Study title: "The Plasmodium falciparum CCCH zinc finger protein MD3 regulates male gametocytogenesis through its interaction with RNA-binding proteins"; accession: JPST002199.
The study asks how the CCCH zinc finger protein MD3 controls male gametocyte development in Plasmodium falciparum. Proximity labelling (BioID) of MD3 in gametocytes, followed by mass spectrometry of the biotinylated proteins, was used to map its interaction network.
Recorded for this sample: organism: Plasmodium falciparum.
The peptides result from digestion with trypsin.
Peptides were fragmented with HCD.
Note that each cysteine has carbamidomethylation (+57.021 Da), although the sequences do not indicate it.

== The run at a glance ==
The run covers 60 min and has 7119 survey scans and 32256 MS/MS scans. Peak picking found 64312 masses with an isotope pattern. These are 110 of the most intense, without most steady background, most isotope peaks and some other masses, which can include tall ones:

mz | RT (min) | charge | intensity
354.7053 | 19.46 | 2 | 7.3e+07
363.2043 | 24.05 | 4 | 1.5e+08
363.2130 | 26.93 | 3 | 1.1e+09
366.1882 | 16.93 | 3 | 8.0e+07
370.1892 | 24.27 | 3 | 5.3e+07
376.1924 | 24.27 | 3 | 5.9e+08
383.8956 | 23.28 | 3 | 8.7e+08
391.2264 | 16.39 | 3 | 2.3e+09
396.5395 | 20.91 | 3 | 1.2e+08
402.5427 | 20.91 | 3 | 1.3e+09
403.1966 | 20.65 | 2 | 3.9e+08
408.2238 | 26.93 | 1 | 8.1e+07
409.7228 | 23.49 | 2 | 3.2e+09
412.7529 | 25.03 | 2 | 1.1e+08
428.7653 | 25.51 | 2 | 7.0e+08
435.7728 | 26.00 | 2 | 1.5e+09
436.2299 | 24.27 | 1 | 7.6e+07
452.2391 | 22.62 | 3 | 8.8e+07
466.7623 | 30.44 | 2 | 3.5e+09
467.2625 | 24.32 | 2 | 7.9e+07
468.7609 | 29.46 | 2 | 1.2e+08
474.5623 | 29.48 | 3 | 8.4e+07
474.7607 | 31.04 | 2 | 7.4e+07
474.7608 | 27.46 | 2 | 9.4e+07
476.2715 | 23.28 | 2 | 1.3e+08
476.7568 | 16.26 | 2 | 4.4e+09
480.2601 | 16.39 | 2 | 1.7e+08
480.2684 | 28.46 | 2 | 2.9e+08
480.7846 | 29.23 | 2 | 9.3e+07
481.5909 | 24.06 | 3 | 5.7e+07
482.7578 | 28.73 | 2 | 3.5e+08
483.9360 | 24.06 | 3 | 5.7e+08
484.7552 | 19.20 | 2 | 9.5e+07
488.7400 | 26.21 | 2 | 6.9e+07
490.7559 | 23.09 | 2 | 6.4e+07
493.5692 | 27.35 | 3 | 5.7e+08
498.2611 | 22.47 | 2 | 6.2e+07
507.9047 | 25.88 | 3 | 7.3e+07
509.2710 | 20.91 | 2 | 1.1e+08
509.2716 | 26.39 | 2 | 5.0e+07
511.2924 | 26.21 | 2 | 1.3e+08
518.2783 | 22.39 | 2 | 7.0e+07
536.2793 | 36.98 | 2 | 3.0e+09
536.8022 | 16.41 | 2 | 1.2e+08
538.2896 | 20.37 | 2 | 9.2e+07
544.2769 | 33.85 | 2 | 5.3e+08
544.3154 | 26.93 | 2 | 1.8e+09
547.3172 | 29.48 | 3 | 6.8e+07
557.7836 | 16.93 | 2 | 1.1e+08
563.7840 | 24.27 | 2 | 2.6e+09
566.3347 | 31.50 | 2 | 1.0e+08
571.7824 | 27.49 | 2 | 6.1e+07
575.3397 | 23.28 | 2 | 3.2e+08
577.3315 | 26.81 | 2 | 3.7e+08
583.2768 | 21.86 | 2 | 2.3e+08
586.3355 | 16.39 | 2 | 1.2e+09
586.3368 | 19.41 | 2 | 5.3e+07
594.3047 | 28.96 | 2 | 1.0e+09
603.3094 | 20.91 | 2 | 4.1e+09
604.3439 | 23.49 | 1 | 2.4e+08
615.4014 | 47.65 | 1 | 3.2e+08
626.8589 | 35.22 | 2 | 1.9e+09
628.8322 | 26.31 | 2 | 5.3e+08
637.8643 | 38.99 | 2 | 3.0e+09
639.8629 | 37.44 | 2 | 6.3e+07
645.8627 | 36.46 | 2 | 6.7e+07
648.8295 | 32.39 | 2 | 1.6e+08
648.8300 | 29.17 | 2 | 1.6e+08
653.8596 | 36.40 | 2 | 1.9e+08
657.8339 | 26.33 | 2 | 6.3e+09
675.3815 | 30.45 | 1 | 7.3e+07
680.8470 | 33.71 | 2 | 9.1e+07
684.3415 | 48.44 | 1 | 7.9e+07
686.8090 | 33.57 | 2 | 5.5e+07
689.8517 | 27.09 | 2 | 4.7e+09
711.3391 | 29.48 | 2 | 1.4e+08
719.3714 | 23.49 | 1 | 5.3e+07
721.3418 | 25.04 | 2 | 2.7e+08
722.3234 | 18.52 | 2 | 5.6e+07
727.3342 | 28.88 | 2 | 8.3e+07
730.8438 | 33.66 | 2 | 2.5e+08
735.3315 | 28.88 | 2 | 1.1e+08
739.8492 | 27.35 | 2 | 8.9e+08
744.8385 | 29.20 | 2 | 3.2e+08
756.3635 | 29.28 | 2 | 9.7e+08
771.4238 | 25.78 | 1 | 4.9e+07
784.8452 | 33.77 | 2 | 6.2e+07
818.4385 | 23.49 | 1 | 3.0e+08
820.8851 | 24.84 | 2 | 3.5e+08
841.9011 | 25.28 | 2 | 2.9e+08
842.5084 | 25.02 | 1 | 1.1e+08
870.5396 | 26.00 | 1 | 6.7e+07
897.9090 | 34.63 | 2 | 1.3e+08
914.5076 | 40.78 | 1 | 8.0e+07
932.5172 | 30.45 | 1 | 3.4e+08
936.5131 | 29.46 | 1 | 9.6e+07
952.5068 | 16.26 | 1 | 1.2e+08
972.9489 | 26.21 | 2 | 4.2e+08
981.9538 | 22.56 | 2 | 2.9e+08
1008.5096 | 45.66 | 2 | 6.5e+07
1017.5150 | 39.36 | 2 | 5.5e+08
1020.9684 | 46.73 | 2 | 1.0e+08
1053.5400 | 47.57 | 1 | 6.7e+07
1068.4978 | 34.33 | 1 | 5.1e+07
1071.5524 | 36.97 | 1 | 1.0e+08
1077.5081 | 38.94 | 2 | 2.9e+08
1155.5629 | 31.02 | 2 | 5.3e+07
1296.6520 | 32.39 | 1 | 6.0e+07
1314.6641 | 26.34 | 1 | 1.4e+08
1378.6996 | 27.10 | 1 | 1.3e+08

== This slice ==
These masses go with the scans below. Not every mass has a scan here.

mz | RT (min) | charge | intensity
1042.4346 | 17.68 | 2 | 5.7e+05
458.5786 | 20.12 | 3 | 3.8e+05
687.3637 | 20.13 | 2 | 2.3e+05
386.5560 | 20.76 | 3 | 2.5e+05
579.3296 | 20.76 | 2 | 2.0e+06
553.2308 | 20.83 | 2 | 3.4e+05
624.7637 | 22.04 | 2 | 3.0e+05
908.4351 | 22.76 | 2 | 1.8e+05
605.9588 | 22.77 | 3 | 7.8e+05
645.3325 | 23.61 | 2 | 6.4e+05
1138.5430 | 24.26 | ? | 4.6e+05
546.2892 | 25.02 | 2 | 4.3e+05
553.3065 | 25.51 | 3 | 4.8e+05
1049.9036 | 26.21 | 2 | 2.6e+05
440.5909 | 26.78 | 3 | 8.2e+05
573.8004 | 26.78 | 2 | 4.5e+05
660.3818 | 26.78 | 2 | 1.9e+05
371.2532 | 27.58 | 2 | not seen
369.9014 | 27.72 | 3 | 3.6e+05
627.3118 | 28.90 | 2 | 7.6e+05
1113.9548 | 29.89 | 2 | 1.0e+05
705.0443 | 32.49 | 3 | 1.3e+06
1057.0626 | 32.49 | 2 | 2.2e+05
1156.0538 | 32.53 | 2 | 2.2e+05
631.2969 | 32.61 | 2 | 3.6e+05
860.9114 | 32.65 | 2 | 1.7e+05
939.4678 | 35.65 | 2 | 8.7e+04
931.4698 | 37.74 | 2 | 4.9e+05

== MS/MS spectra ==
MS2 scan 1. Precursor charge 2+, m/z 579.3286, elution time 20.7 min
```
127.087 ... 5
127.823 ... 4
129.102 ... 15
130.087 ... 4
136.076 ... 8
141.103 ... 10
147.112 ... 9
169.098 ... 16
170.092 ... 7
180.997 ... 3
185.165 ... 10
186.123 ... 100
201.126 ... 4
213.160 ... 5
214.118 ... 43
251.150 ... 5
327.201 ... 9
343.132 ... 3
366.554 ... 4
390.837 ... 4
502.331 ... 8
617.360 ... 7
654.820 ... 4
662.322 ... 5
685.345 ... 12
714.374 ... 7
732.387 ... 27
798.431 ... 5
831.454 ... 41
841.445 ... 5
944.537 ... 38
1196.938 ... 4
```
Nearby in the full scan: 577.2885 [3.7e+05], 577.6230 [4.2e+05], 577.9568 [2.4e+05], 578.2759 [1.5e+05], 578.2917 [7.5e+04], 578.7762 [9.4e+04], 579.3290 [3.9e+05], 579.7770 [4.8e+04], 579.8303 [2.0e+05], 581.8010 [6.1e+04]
Proposed sequence: NVIVDDNKLK
Match confidence: 99%
Close rivals: n/a
Fragment ions: y1 at 147.112, y4 at 502.331, y5 at 617.360, y6 at 732.387, y7 at 831.454, y8 at 944.537, b2 at 214.118, b3 at 327.201, y1-H2O at 129.102, y1-NH3 at 130.087, y6-H2O at 714.374, a2 at 186.123, int(VI-CO) at 185.165, int(VI) at 213.160

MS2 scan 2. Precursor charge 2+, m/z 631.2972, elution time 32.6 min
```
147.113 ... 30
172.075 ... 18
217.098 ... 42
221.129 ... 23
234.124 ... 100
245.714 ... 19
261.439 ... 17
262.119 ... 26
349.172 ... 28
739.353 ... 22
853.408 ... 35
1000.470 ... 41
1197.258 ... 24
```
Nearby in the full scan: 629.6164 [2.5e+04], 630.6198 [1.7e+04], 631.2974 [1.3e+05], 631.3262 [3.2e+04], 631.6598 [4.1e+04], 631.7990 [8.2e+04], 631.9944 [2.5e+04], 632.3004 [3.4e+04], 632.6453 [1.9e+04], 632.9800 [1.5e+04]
Proposed sequence: NFFNNYISDK
Match confidence: 99%
Close rivals: n/a
Fragment ions: y1 at 147.113, y3 at 349.172, y7 at 853.408, b2 at 262.119, a2 at 234.124

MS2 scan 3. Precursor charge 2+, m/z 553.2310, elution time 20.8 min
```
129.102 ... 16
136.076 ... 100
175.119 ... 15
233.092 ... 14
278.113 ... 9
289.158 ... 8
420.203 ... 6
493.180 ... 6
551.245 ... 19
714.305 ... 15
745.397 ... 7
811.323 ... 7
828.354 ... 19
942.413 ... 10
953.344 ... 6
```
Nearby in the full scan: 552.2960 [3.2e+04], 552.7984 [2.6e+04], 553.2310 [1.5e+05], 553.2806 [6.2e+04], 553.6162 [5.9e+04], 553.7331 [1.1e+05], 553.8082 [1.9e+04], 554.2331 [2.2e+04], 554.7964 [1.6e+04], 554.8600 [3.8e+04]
Proposed sequence: YNNYMMNR
Match confidence: 99%
Close rivals: n/a
Fragment ions: y1 at 175.119, y2 at 289.158, y3 at 420.203, y4 at 551.245, y5 at 714.305, y6 at 828.354, b2 at 278.113, y6-NH3 at 811.323, imm Y at 136.076

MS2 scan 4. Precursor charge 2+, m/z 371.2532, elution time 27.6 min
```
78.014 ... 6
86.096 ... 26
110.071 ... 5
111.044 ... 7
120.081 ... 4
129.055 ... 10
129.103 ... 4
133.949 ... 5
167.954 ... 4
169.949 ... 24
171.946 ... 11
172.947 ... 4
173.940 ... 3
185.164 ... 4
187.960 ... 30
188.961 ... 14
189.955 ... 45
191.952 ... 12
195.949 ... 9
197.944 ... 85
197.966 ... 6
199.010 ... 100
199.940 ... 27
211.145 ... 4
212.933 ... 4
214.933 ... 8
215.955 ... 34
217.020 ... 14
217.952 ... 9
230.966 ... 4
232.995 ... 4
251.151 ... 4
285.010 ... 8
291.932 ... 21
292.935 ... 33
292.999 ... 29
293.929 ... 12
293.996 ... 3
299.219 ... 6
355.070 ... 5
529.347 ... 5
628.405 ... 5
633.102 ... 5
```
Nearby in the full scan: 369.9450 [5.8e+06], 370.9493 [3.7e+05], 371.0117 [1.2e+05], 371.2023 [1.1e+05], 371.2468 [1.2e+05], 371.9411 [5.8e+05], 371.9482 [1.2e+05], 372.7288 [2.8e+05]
Proposed sequence: unknown

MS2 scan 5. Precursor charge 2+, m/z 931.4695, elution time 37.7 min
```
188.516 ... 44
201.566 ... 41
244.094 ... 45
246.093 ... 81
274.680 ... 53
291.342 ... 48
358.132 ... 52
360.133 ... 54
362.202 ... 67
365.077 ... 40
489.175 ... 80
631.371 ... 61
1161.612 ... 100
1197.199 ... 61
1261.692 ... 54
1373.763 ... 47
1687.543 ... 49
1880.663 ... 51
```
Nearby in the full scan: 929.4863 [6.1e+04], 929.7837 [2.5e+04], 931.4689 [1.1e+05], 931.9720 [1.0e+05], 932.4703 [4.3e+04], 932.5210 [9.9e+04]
Proposed sequence: MNNEIVNSTIDGVLNTK
Match confidence: 90%
Close rivals: n/a
Fragment ions: y3 at 362.202, y6 at 631.371, y11 at 1161.612, y13 at 1373.763, b2 at 246.093, b3 at 360.133, b4 at 489.175, int(NE) at 244.094, int(NNE) at 358.132

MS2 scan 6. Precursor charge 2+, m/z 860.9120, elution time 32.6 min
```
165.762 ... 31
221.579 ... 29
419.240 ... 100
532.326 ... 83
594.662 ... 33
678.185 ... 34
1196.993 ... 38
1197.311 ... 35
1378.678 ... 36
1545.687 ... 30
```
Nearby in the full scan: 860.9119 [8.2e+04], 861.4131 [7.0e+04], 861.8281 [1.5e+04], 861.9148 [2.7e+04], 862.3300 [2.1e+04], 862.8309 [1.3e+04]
Proposed sequence: VNENTDNSSIDIPFR
Match confidence: 60%
Close rivals: n/a
Fragment ions: y3 at 419.240, y4 at 532.326, y12 at 1378.678

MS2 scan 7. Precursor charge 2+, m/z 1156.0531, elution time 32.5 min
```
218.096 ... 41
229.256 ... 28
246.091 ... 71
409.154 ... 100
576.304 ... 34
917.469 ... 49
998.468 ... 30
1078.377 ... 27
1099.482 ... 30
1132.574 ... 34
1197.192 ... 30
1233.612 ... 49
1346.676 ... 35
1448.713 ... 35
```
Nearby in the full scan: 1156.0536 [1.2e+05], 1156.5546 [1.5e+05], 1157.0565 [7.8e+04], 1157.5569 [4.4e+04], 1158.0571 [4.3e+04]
Proposed sequence: NMYLNNNTLTNTNNLDNSLK
Match confidence: 90%
Close rivals: n/a
Fragment ions: y5 at 576.304, y8 at 917.469, y10 at 1132.574, y11 at 1233.612, y12 at 1346.676, b2 at 246.091, b3 at 409.154, a2 at 218.096

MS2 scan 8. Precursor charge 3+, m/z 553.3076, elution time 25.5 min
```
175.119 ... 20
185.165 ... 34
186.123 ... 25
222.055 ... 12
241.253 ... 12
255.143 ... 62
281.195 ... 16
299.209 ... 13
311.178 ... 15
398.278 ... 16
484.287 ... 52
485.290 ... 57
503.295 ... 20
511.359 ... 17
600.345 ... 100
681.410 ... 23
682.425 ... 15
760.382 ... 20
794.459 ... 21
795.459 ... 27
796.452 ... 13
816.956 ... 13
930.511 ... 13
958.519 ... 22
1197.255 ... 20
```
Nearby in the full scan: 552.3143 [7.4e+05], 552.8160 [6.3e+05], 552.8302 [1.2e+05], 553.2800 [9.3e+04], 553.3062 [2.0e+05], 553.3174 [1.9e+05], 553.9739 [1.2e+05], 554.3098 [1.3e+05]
Proposed sequence: GKLVIVSSNCPSIQR
Match confidence: 99%
Close rivals: n/a
Fragment ions: y1 at 175.119, y4 at 503.295, y5 at 600.345, y6 at 760.382, b2 at 186.123, b3 at 299.209, b4 at 398.278, b5 at 511.359, y4-H2O at 485.290, b3-H2O at 281.195

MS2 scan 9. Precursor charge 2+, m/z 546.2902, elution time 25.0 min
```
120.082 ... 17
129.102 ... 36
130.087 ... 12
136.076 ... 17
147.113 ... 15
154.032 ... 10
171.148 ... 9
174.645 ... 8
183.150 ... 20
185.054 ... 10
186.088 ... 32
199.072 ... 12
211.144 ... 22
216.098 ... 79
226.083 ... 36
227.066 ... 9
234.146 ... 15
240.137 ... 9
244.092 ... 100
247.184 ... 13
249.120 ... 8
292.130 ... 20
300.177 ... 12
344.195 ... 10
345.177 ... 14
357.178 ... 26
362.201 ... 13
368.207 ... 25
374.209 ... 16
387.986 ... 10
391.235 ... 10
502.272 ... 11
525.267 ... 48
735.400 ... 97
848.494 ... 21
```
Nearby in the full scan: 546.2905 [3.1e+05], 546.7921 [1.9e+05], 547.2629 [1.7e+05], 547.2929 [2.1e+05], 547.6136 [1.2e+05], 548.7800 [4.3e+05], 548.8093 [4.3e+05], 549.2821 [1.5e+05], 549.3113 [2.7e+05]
Proposed sequence: NELPIYQSK
Match confidence: 99%
Close rivals: n/a
Fragment ions: y1 at 147.113, y2 at 234.146, y3 at 362.201, y4 at 525.267, y6 at 735.400, y6²⁺ at 368.207, y7 at 848.494, b2 at 244.092, b3 at 357.178, y1-H2O at 129.102, y1-NH3 at 130.087, y3-H2O at 344.195, y3-NH3 at 345.177, b2-H2O at 226.083, b2-NH3 at 227.066, a2 at 216.098, int(LP-CO) at 183.150, int(LP) at 211.144, int(YQ) at 292.130, int(PIY) at 374.209, imm Y at 136.076

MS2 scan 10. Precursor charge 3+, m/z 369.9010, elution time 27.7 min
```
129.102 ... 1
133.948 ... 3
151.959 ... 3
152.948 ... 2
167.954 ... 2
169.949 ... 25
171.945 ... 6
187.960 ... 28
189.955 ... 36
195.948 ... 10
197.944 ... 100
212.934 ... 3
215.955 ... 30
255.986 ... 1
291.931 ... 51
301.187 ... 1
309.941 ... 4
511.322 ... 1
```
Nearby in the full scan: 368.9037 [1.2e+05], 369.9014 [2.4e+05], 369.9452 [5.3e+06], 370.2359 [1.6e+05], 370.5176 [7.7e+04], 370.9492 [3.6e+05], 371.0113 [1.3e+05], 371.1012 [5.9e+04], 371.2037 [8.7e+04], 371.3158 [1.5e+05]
Proposed sequence: QNIKLPLGPK
Match confidence: 60%
Close rivals: n/a
Fragment ions: y3 at 301.187, y5 at 511.322, y1-H2O at 129.102

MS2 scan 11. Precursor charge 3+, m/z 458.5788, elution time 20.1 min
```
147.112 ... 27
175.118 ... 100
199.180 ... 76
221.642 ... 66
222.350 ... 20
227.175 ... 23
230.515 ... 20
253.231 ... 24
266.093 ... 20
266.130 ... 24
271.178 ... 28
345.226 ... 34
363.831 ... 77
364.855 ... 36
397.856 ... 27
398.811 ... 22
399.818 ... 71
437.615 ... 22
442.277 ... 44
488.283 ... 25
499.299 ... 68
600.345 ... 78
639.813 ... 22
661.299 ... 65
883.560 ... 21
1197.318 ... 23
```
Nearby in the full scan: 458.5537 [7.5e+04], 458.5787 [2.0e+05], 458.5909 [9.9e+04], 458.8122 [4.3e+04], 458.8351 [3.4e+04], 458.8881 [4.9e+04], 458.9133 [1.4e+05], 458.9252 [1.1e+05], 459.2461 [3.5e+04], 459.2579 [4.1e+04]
Proposed sequence: GEMKGSAITGPVAR
Match confidence: 90%
Close rivals: n/a
Fragment ions: y1 at 175.118, y3 at 345.226, y4 at 442.277, y4²⁺ at 221.642, y5 at 499.299, y6 at 600.345, b7 at 661.299

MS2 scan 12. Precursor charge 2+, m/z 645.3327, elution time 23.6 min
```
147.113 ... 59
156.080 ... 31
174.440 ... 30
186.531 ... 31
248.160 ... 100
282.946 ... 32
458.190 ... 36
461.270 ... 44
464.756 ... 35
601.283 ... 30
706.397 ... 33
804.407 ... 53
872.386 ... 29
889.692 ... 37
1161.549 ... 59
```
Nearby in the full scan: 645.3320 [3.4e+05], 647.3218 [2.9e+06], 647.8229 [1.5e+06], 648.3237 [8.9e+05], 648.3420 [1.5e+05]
Proposed sequence: KDEIDIDNVTK
Match confidence: 99%
Close rivals: n/a
Fragment ions: y1 at 147.113, y2 at 248.160, y4 at 461.270, y7 at 804.407, y10 at 1161.549, b5 at 601.283, int(DIDN) at 458.190

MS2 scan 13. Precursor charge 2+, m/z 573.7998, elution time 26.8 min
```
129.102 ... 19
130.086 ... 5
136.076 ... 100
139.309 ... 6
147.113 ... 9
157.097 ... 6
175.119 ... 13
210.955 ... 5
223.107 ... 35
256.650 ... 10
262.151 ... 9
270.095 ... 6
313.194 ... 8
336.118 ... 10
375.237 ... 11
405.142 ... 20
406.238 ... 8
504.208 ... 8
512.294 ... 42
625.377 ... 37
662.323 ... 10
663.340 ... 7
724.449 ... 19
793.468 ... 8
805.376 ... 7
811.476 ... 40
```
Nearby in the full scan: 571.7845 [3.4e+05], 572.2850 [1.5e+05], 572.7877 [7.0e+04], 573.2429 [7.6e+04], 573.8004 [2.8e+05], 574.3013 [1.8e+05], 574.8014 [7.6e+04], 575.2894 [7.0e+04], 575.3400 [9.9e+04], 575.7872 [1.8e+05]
Proposed sequence: DGYSVIHLSR
Match confidence: 99%
Close rivals: n/a
Fragment ions: y1 at 175.119, y2 at 262.151, y3 at 375.237, y4 at 512.294, y5 at 625.377, y5²⁺ at 313.194, y6 at 724.449, y7 at 811.476, y7²⁺ at 406.238, b3 at 336.118, y7-H2O at 793.468, b4-H2O at 405.142, b5-H2O at 504.208, imm Y at 136.076

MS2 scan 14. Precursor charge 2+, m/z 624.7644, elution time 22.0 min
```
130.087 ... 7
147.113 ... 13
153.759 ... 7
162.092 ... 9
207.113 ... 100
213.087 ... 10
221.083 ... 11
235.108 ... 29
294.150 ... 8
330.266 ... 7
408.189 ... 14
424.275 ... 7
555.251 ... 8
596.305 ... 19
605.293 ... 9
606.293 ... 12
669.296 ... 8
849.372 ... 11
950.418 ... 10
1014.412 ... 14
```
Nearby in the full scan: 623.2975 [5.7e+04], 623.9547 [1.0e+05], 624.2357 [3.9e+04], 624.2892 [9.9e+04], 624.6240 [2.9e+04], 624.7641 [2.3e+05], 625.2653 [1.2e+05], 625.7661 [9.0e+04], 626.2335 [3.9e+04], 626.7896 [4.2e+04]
Proposed sequence: SFTDENFNM[+15.9949]K
Match confidence: 99%
Close rivals: n/a
Fragment ions: y1 at 147.113, y2 at 294.150, y3 at 408.189, y4 at 555.251, y5 at 669.296, y8 at 1014.412, b2 at 235.108, y1-NH3 at 130.087, y7-CH4SO at 849.372, y8-CH4SO at 950.418, a2 at 207.113

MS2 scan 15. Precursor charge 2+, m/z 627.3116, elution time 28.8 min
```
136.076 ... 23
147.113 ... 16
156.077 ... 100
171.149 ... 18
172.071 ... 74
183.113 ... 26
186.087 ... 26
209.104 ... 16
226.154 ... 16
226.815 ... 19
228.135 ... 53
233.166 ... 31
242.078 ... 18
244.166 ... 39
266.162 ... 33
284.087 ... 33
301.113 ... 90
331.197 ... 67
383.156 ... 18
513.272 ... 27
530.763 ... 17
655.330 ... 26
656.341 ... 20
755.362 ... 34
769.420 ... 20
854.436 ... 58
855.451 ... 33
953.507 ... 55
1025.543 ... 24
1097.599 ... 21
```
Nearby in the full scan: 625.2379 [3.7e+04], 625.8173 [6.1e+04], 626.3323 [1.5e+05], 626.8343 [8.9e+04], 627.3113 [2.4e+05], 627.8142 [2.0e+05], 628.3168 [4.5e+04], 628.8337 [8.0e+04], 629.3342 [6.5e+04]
Proposed sequence: NGEVVNYFSPK
Match confidence: 99%
Close rivals: n/a
Fragment ions: y1 at 147.113, y2 at 244.166, y3 at 331.197, y6 at 755.362, y7 at 854.436, y8 at 953.507, b2 at 172.071, b3 at 301.113, y2-H2O at 226.154, b3-NH3 at 284.087, b4-NH3 at 383.156, imm Y at 136.076

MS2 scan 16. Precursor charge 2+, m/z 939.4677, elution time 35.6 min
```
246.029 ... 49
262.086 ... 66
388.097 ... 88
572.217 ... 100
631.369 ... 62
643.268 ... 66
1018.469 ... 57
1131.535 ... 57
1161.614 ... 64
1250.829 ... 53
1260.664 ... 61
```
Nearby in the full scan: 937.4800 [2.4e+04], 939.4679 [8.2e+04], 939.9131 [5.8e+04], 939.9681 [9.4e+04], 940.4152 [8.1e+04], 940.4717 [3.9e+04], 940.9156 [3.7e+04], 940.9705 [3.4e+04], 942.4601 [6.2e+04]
Compared with scan 5, the neutral mass is about 16.00 Da heavier. Recurring here: that scan's y6 and y11. Moved by the same mass: that scan's b2 to 262.086.
Proposed sequence: M[+15.9949]NNEIVNSTIDGVLNTK
Match confidence: 90%
Close rivals: n/a
Fragment ions: y6 at 631.369, y11 at 1161.614, y12 at 1260.664, b2 at 262.086

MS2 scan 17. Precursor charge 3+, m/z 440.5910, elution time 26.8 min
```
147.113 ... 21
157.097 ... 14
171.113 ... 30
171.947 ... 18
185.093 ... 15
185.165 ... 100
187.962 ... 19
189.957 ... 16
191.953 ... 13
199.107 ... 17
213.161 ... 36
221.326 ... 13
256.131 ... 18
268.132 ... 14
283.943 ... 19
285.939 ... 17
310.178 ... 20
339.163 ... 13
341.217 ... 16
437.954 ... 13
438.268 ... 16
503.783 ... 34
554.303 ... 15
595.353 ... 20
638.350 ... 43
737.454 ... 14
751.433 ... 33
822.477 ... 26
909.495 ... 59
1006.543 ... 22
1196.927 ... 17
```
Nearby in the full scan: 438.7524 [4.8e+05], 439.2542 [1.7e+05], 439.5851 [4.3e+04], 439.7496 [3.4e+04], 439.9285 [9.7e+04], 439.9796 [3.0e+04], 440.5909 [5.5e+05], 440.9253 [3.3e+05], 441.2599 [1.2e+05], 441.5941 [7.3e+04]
Proposed sequence: VITPSAIAEKYK
Match confidence: 99%
Close rivals: n/a
Fragment ions: y1 at 147.113, y2 at 310.178, y3 at 438.268, y5 at 638.350, y6 at 751.433, y7 at 822.477, y8 at 909.495, y9 at 1006.543, y9²⁺ at 503.783, y10²⁺ at 554.303, b2 at 213.161, a2 at 185.165, int(PS-CO) at 157.097, int(TP-CO) at 171.113, int(PS) at 185.093, int(TP) at 199.107, int(PSA) at 256.131

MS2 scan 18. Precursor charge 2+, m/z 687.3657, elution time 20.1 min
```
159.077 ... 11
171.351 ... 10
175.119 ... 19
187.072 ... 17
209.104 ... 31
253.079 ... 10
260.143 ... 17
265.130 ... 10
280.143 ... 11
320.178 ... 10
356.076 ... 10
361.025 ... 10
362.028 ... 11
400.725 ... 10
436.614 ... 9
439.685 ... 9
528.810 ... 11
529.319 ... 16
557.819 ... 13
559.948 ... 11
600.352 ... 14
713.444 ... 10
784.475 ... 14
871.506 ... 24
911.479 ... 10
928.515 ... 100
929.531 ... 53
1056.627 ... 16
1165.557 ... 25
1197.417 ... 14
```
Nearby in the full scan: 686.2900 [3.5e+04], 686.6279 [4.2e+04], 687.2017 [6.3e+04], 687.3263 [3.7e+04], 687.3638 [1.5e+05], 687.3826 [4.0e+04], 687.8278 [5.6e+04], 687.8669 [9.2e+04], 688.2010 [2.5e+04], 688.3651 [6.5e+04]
Proposed sequence: GEMKGSAITGPVAR
Match confidence: 99%
Close rivals: n/a
Fragment ions: y1 at 175.119, y6 at 600.352, y7 at 713.444, y8 at 784.475, y9 at 871.506, y10 at 928.515, y11 at 1056.627, y11²⁺ at 528.810, b2 at 187.072, y10-NH3 at 911.479, a2 at 159.077, int(MK) at 260.143

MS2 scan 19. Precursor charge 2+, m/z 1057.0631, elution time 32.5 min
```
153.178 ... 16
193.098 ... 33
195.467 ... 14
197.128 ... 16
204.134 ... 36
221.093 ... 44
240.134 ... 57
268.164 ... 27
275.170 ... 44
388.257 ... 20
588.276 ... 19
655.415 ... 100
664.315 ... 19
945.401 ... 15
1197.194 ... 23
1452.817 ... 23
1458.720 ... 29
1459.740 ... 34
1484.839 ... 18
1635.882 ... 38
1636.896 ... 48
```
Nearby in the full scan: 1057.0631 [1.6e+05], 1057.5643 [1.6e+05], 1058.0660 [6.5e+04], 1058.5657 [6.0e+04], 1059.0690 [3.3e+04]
Proposed sequence: GYEKPSPIQEESIPVALAGK
Match confidence: 90%
Close rivals: n/a
Fragment ions: y2 at 204.134, y3 at 275.170, y4 at 388.257, y7 at 655.415, y16 at 1635.882, b2 at 221.093, b13 at 1458.720, b12-H2O²⁺ at 664.315, a2 at 193.098, int(PV) at 197.128, int(PVA) at 268.164, y16 isotope at 1636.896

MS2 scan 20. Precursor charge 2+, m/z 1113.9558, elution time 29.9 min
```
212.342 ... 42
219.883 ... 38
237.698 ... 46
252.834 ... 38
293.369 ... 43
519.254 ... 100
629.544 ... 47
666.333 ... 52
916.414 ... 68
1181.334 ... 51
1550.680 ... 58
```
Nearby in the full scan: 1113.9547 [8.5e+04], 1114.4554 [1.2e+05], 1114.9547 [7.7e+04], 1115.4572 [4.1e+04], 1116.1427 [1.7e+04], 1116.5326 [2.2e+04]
Proposed sequence: DGNENFNNSSMTSYFSNNGK
Match confidence: 60%
Close rivals: n/a
Fragment ions: y5 at 519.254, y6 at 666.333, y8 at 916.414, y14 at 1550.680

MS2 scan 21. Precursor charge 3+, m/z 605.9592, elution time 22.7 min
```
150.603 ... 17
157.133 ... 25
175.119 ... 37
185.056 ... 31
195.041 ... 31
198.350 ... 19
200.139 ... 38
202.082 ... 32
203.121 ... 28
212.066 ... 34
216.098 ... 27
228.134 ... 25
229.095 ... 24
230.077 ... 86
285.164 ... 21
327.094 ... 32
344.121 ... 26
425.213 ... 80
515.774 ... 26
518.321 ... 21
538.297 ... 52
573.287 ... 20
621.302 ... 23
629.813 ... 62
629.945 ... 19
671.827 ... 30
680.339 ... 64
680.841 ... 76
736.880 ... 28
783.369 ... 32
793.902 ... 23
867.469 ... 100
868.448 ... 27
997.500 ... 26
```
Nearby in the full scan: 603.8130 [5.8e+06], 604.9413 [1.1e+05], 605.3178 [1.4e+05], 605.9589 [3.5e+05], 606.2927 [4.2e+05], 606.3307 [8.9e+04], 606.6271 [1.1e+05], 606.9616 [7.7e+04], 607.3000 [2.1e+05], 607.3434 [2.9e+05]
Proposed sequence: DNNLTNNYSNKIYSR
Match confidence: 99%
Close rivals: n/a
Fragment ions: y1 at 175.119, y3 at 425.213, y4 at 538.297, y7 at 867.469, y8²⁺ at 515.774, y10²⁺ at 629.813, y11²⁺ at 680.339, y12²⁺ at 736.880, y13²⁺ at 793.902, b2 at 230.077, b3 at 344.121, y10-NH3²⁺ at 621.302, y11-NH3²⁺ at 671.827, b2-H2O at 212.066, b3-NH3 at 327.094, a2 at 202.082, int(NL-CO) at 200.139, int(TN) at 216.098, int(NL) at 228.134, int(NN) at 229.095, y11²⁺ isotope at 680.841

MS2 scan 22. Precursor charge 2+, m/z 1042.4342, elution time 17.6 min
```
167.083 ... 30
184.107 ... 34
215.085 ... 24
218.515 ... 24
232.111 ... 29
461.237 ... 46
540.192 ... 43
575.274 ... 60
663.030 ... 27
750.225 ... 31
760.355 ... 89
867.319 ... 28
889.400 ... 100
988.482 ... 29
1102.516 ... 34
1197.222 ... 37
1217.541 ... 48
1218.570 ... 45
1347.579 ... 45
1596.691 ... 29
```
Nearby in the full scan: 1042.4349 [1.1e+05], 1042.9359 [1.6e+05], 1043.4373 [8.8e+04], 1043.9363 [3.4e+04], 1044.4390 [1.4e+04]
Proposed sequence: QMNNSYEDNVEGQNGQEK
Match confidence: 90%
Close rivals: n/a
Fragment ions: y4 at 461.237, y5 at 575.274, y7 at 760.355, y8 at 889.400, y9 at 988.482, y10 at 1102.516, y11 at 1217.541, y14 at 1596.691, b7 at 867.319, a2 at 232.111

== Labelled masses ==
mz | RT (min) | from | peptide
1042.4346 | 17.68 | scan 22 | QMNNSYEDNVEGQNGQEK
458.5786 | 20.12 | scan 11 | GEMKGSAITGPVAR
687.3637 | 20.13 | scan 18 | GEMKGSAITGPVAR
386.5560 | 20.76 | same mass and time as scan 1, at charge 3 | NVIVDDNKLK
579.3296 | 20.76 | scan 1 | NVIVDDNKLK
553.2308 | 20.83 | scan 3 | YNNYMMNR
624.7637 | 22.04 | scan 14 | SFTDENFNM[+15.9949]K
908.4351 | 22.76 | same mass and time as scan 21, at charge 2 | DNNLTNNYSNKIYSR
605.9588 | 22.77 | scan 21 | DNNLTNNYSNKIYSR
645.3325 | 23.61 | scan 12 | KDEIDIDNVTK
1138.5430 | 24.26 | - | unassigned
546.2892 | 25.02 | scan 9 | NELPIYQSK
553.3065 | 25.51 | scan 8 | GKLVIVSSNCPSIQR
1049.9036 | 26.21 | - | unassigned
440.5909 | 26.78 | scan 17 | VITPSAIAEKYK
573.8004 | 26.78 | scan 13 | DGYSVIHLSR
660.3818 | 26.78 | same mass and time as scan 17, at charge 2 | VITPSAIAEKYK
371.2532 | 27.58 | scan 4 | unassigned
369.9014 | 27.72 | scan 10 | QNIKLPLGPK (uncertain)
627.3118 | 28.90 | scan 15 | NGEVVNYFSPK
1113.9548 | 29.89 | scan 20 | DGNENFNNSSMTSYFSNNGK (uncertain)
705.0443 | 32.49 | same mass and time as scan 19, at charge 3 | GYEKPSPIQEESIPVALAGK
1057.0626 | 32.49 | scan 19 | GYEKPSPIQEESIPVALAGK
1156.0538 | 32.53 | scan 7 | NMYLNNNTLTNTNNLDNSLK
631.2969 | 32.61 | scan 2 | NFFNNYISDK
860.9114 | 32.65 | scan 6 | VNENTDNSSIDIPFR (uncertain)
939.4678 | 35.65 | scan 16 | M[+15.9949]NNEIVNSTIDGVLNTK
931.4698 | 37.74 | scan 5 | MNNEIVNSTIDGVLNTK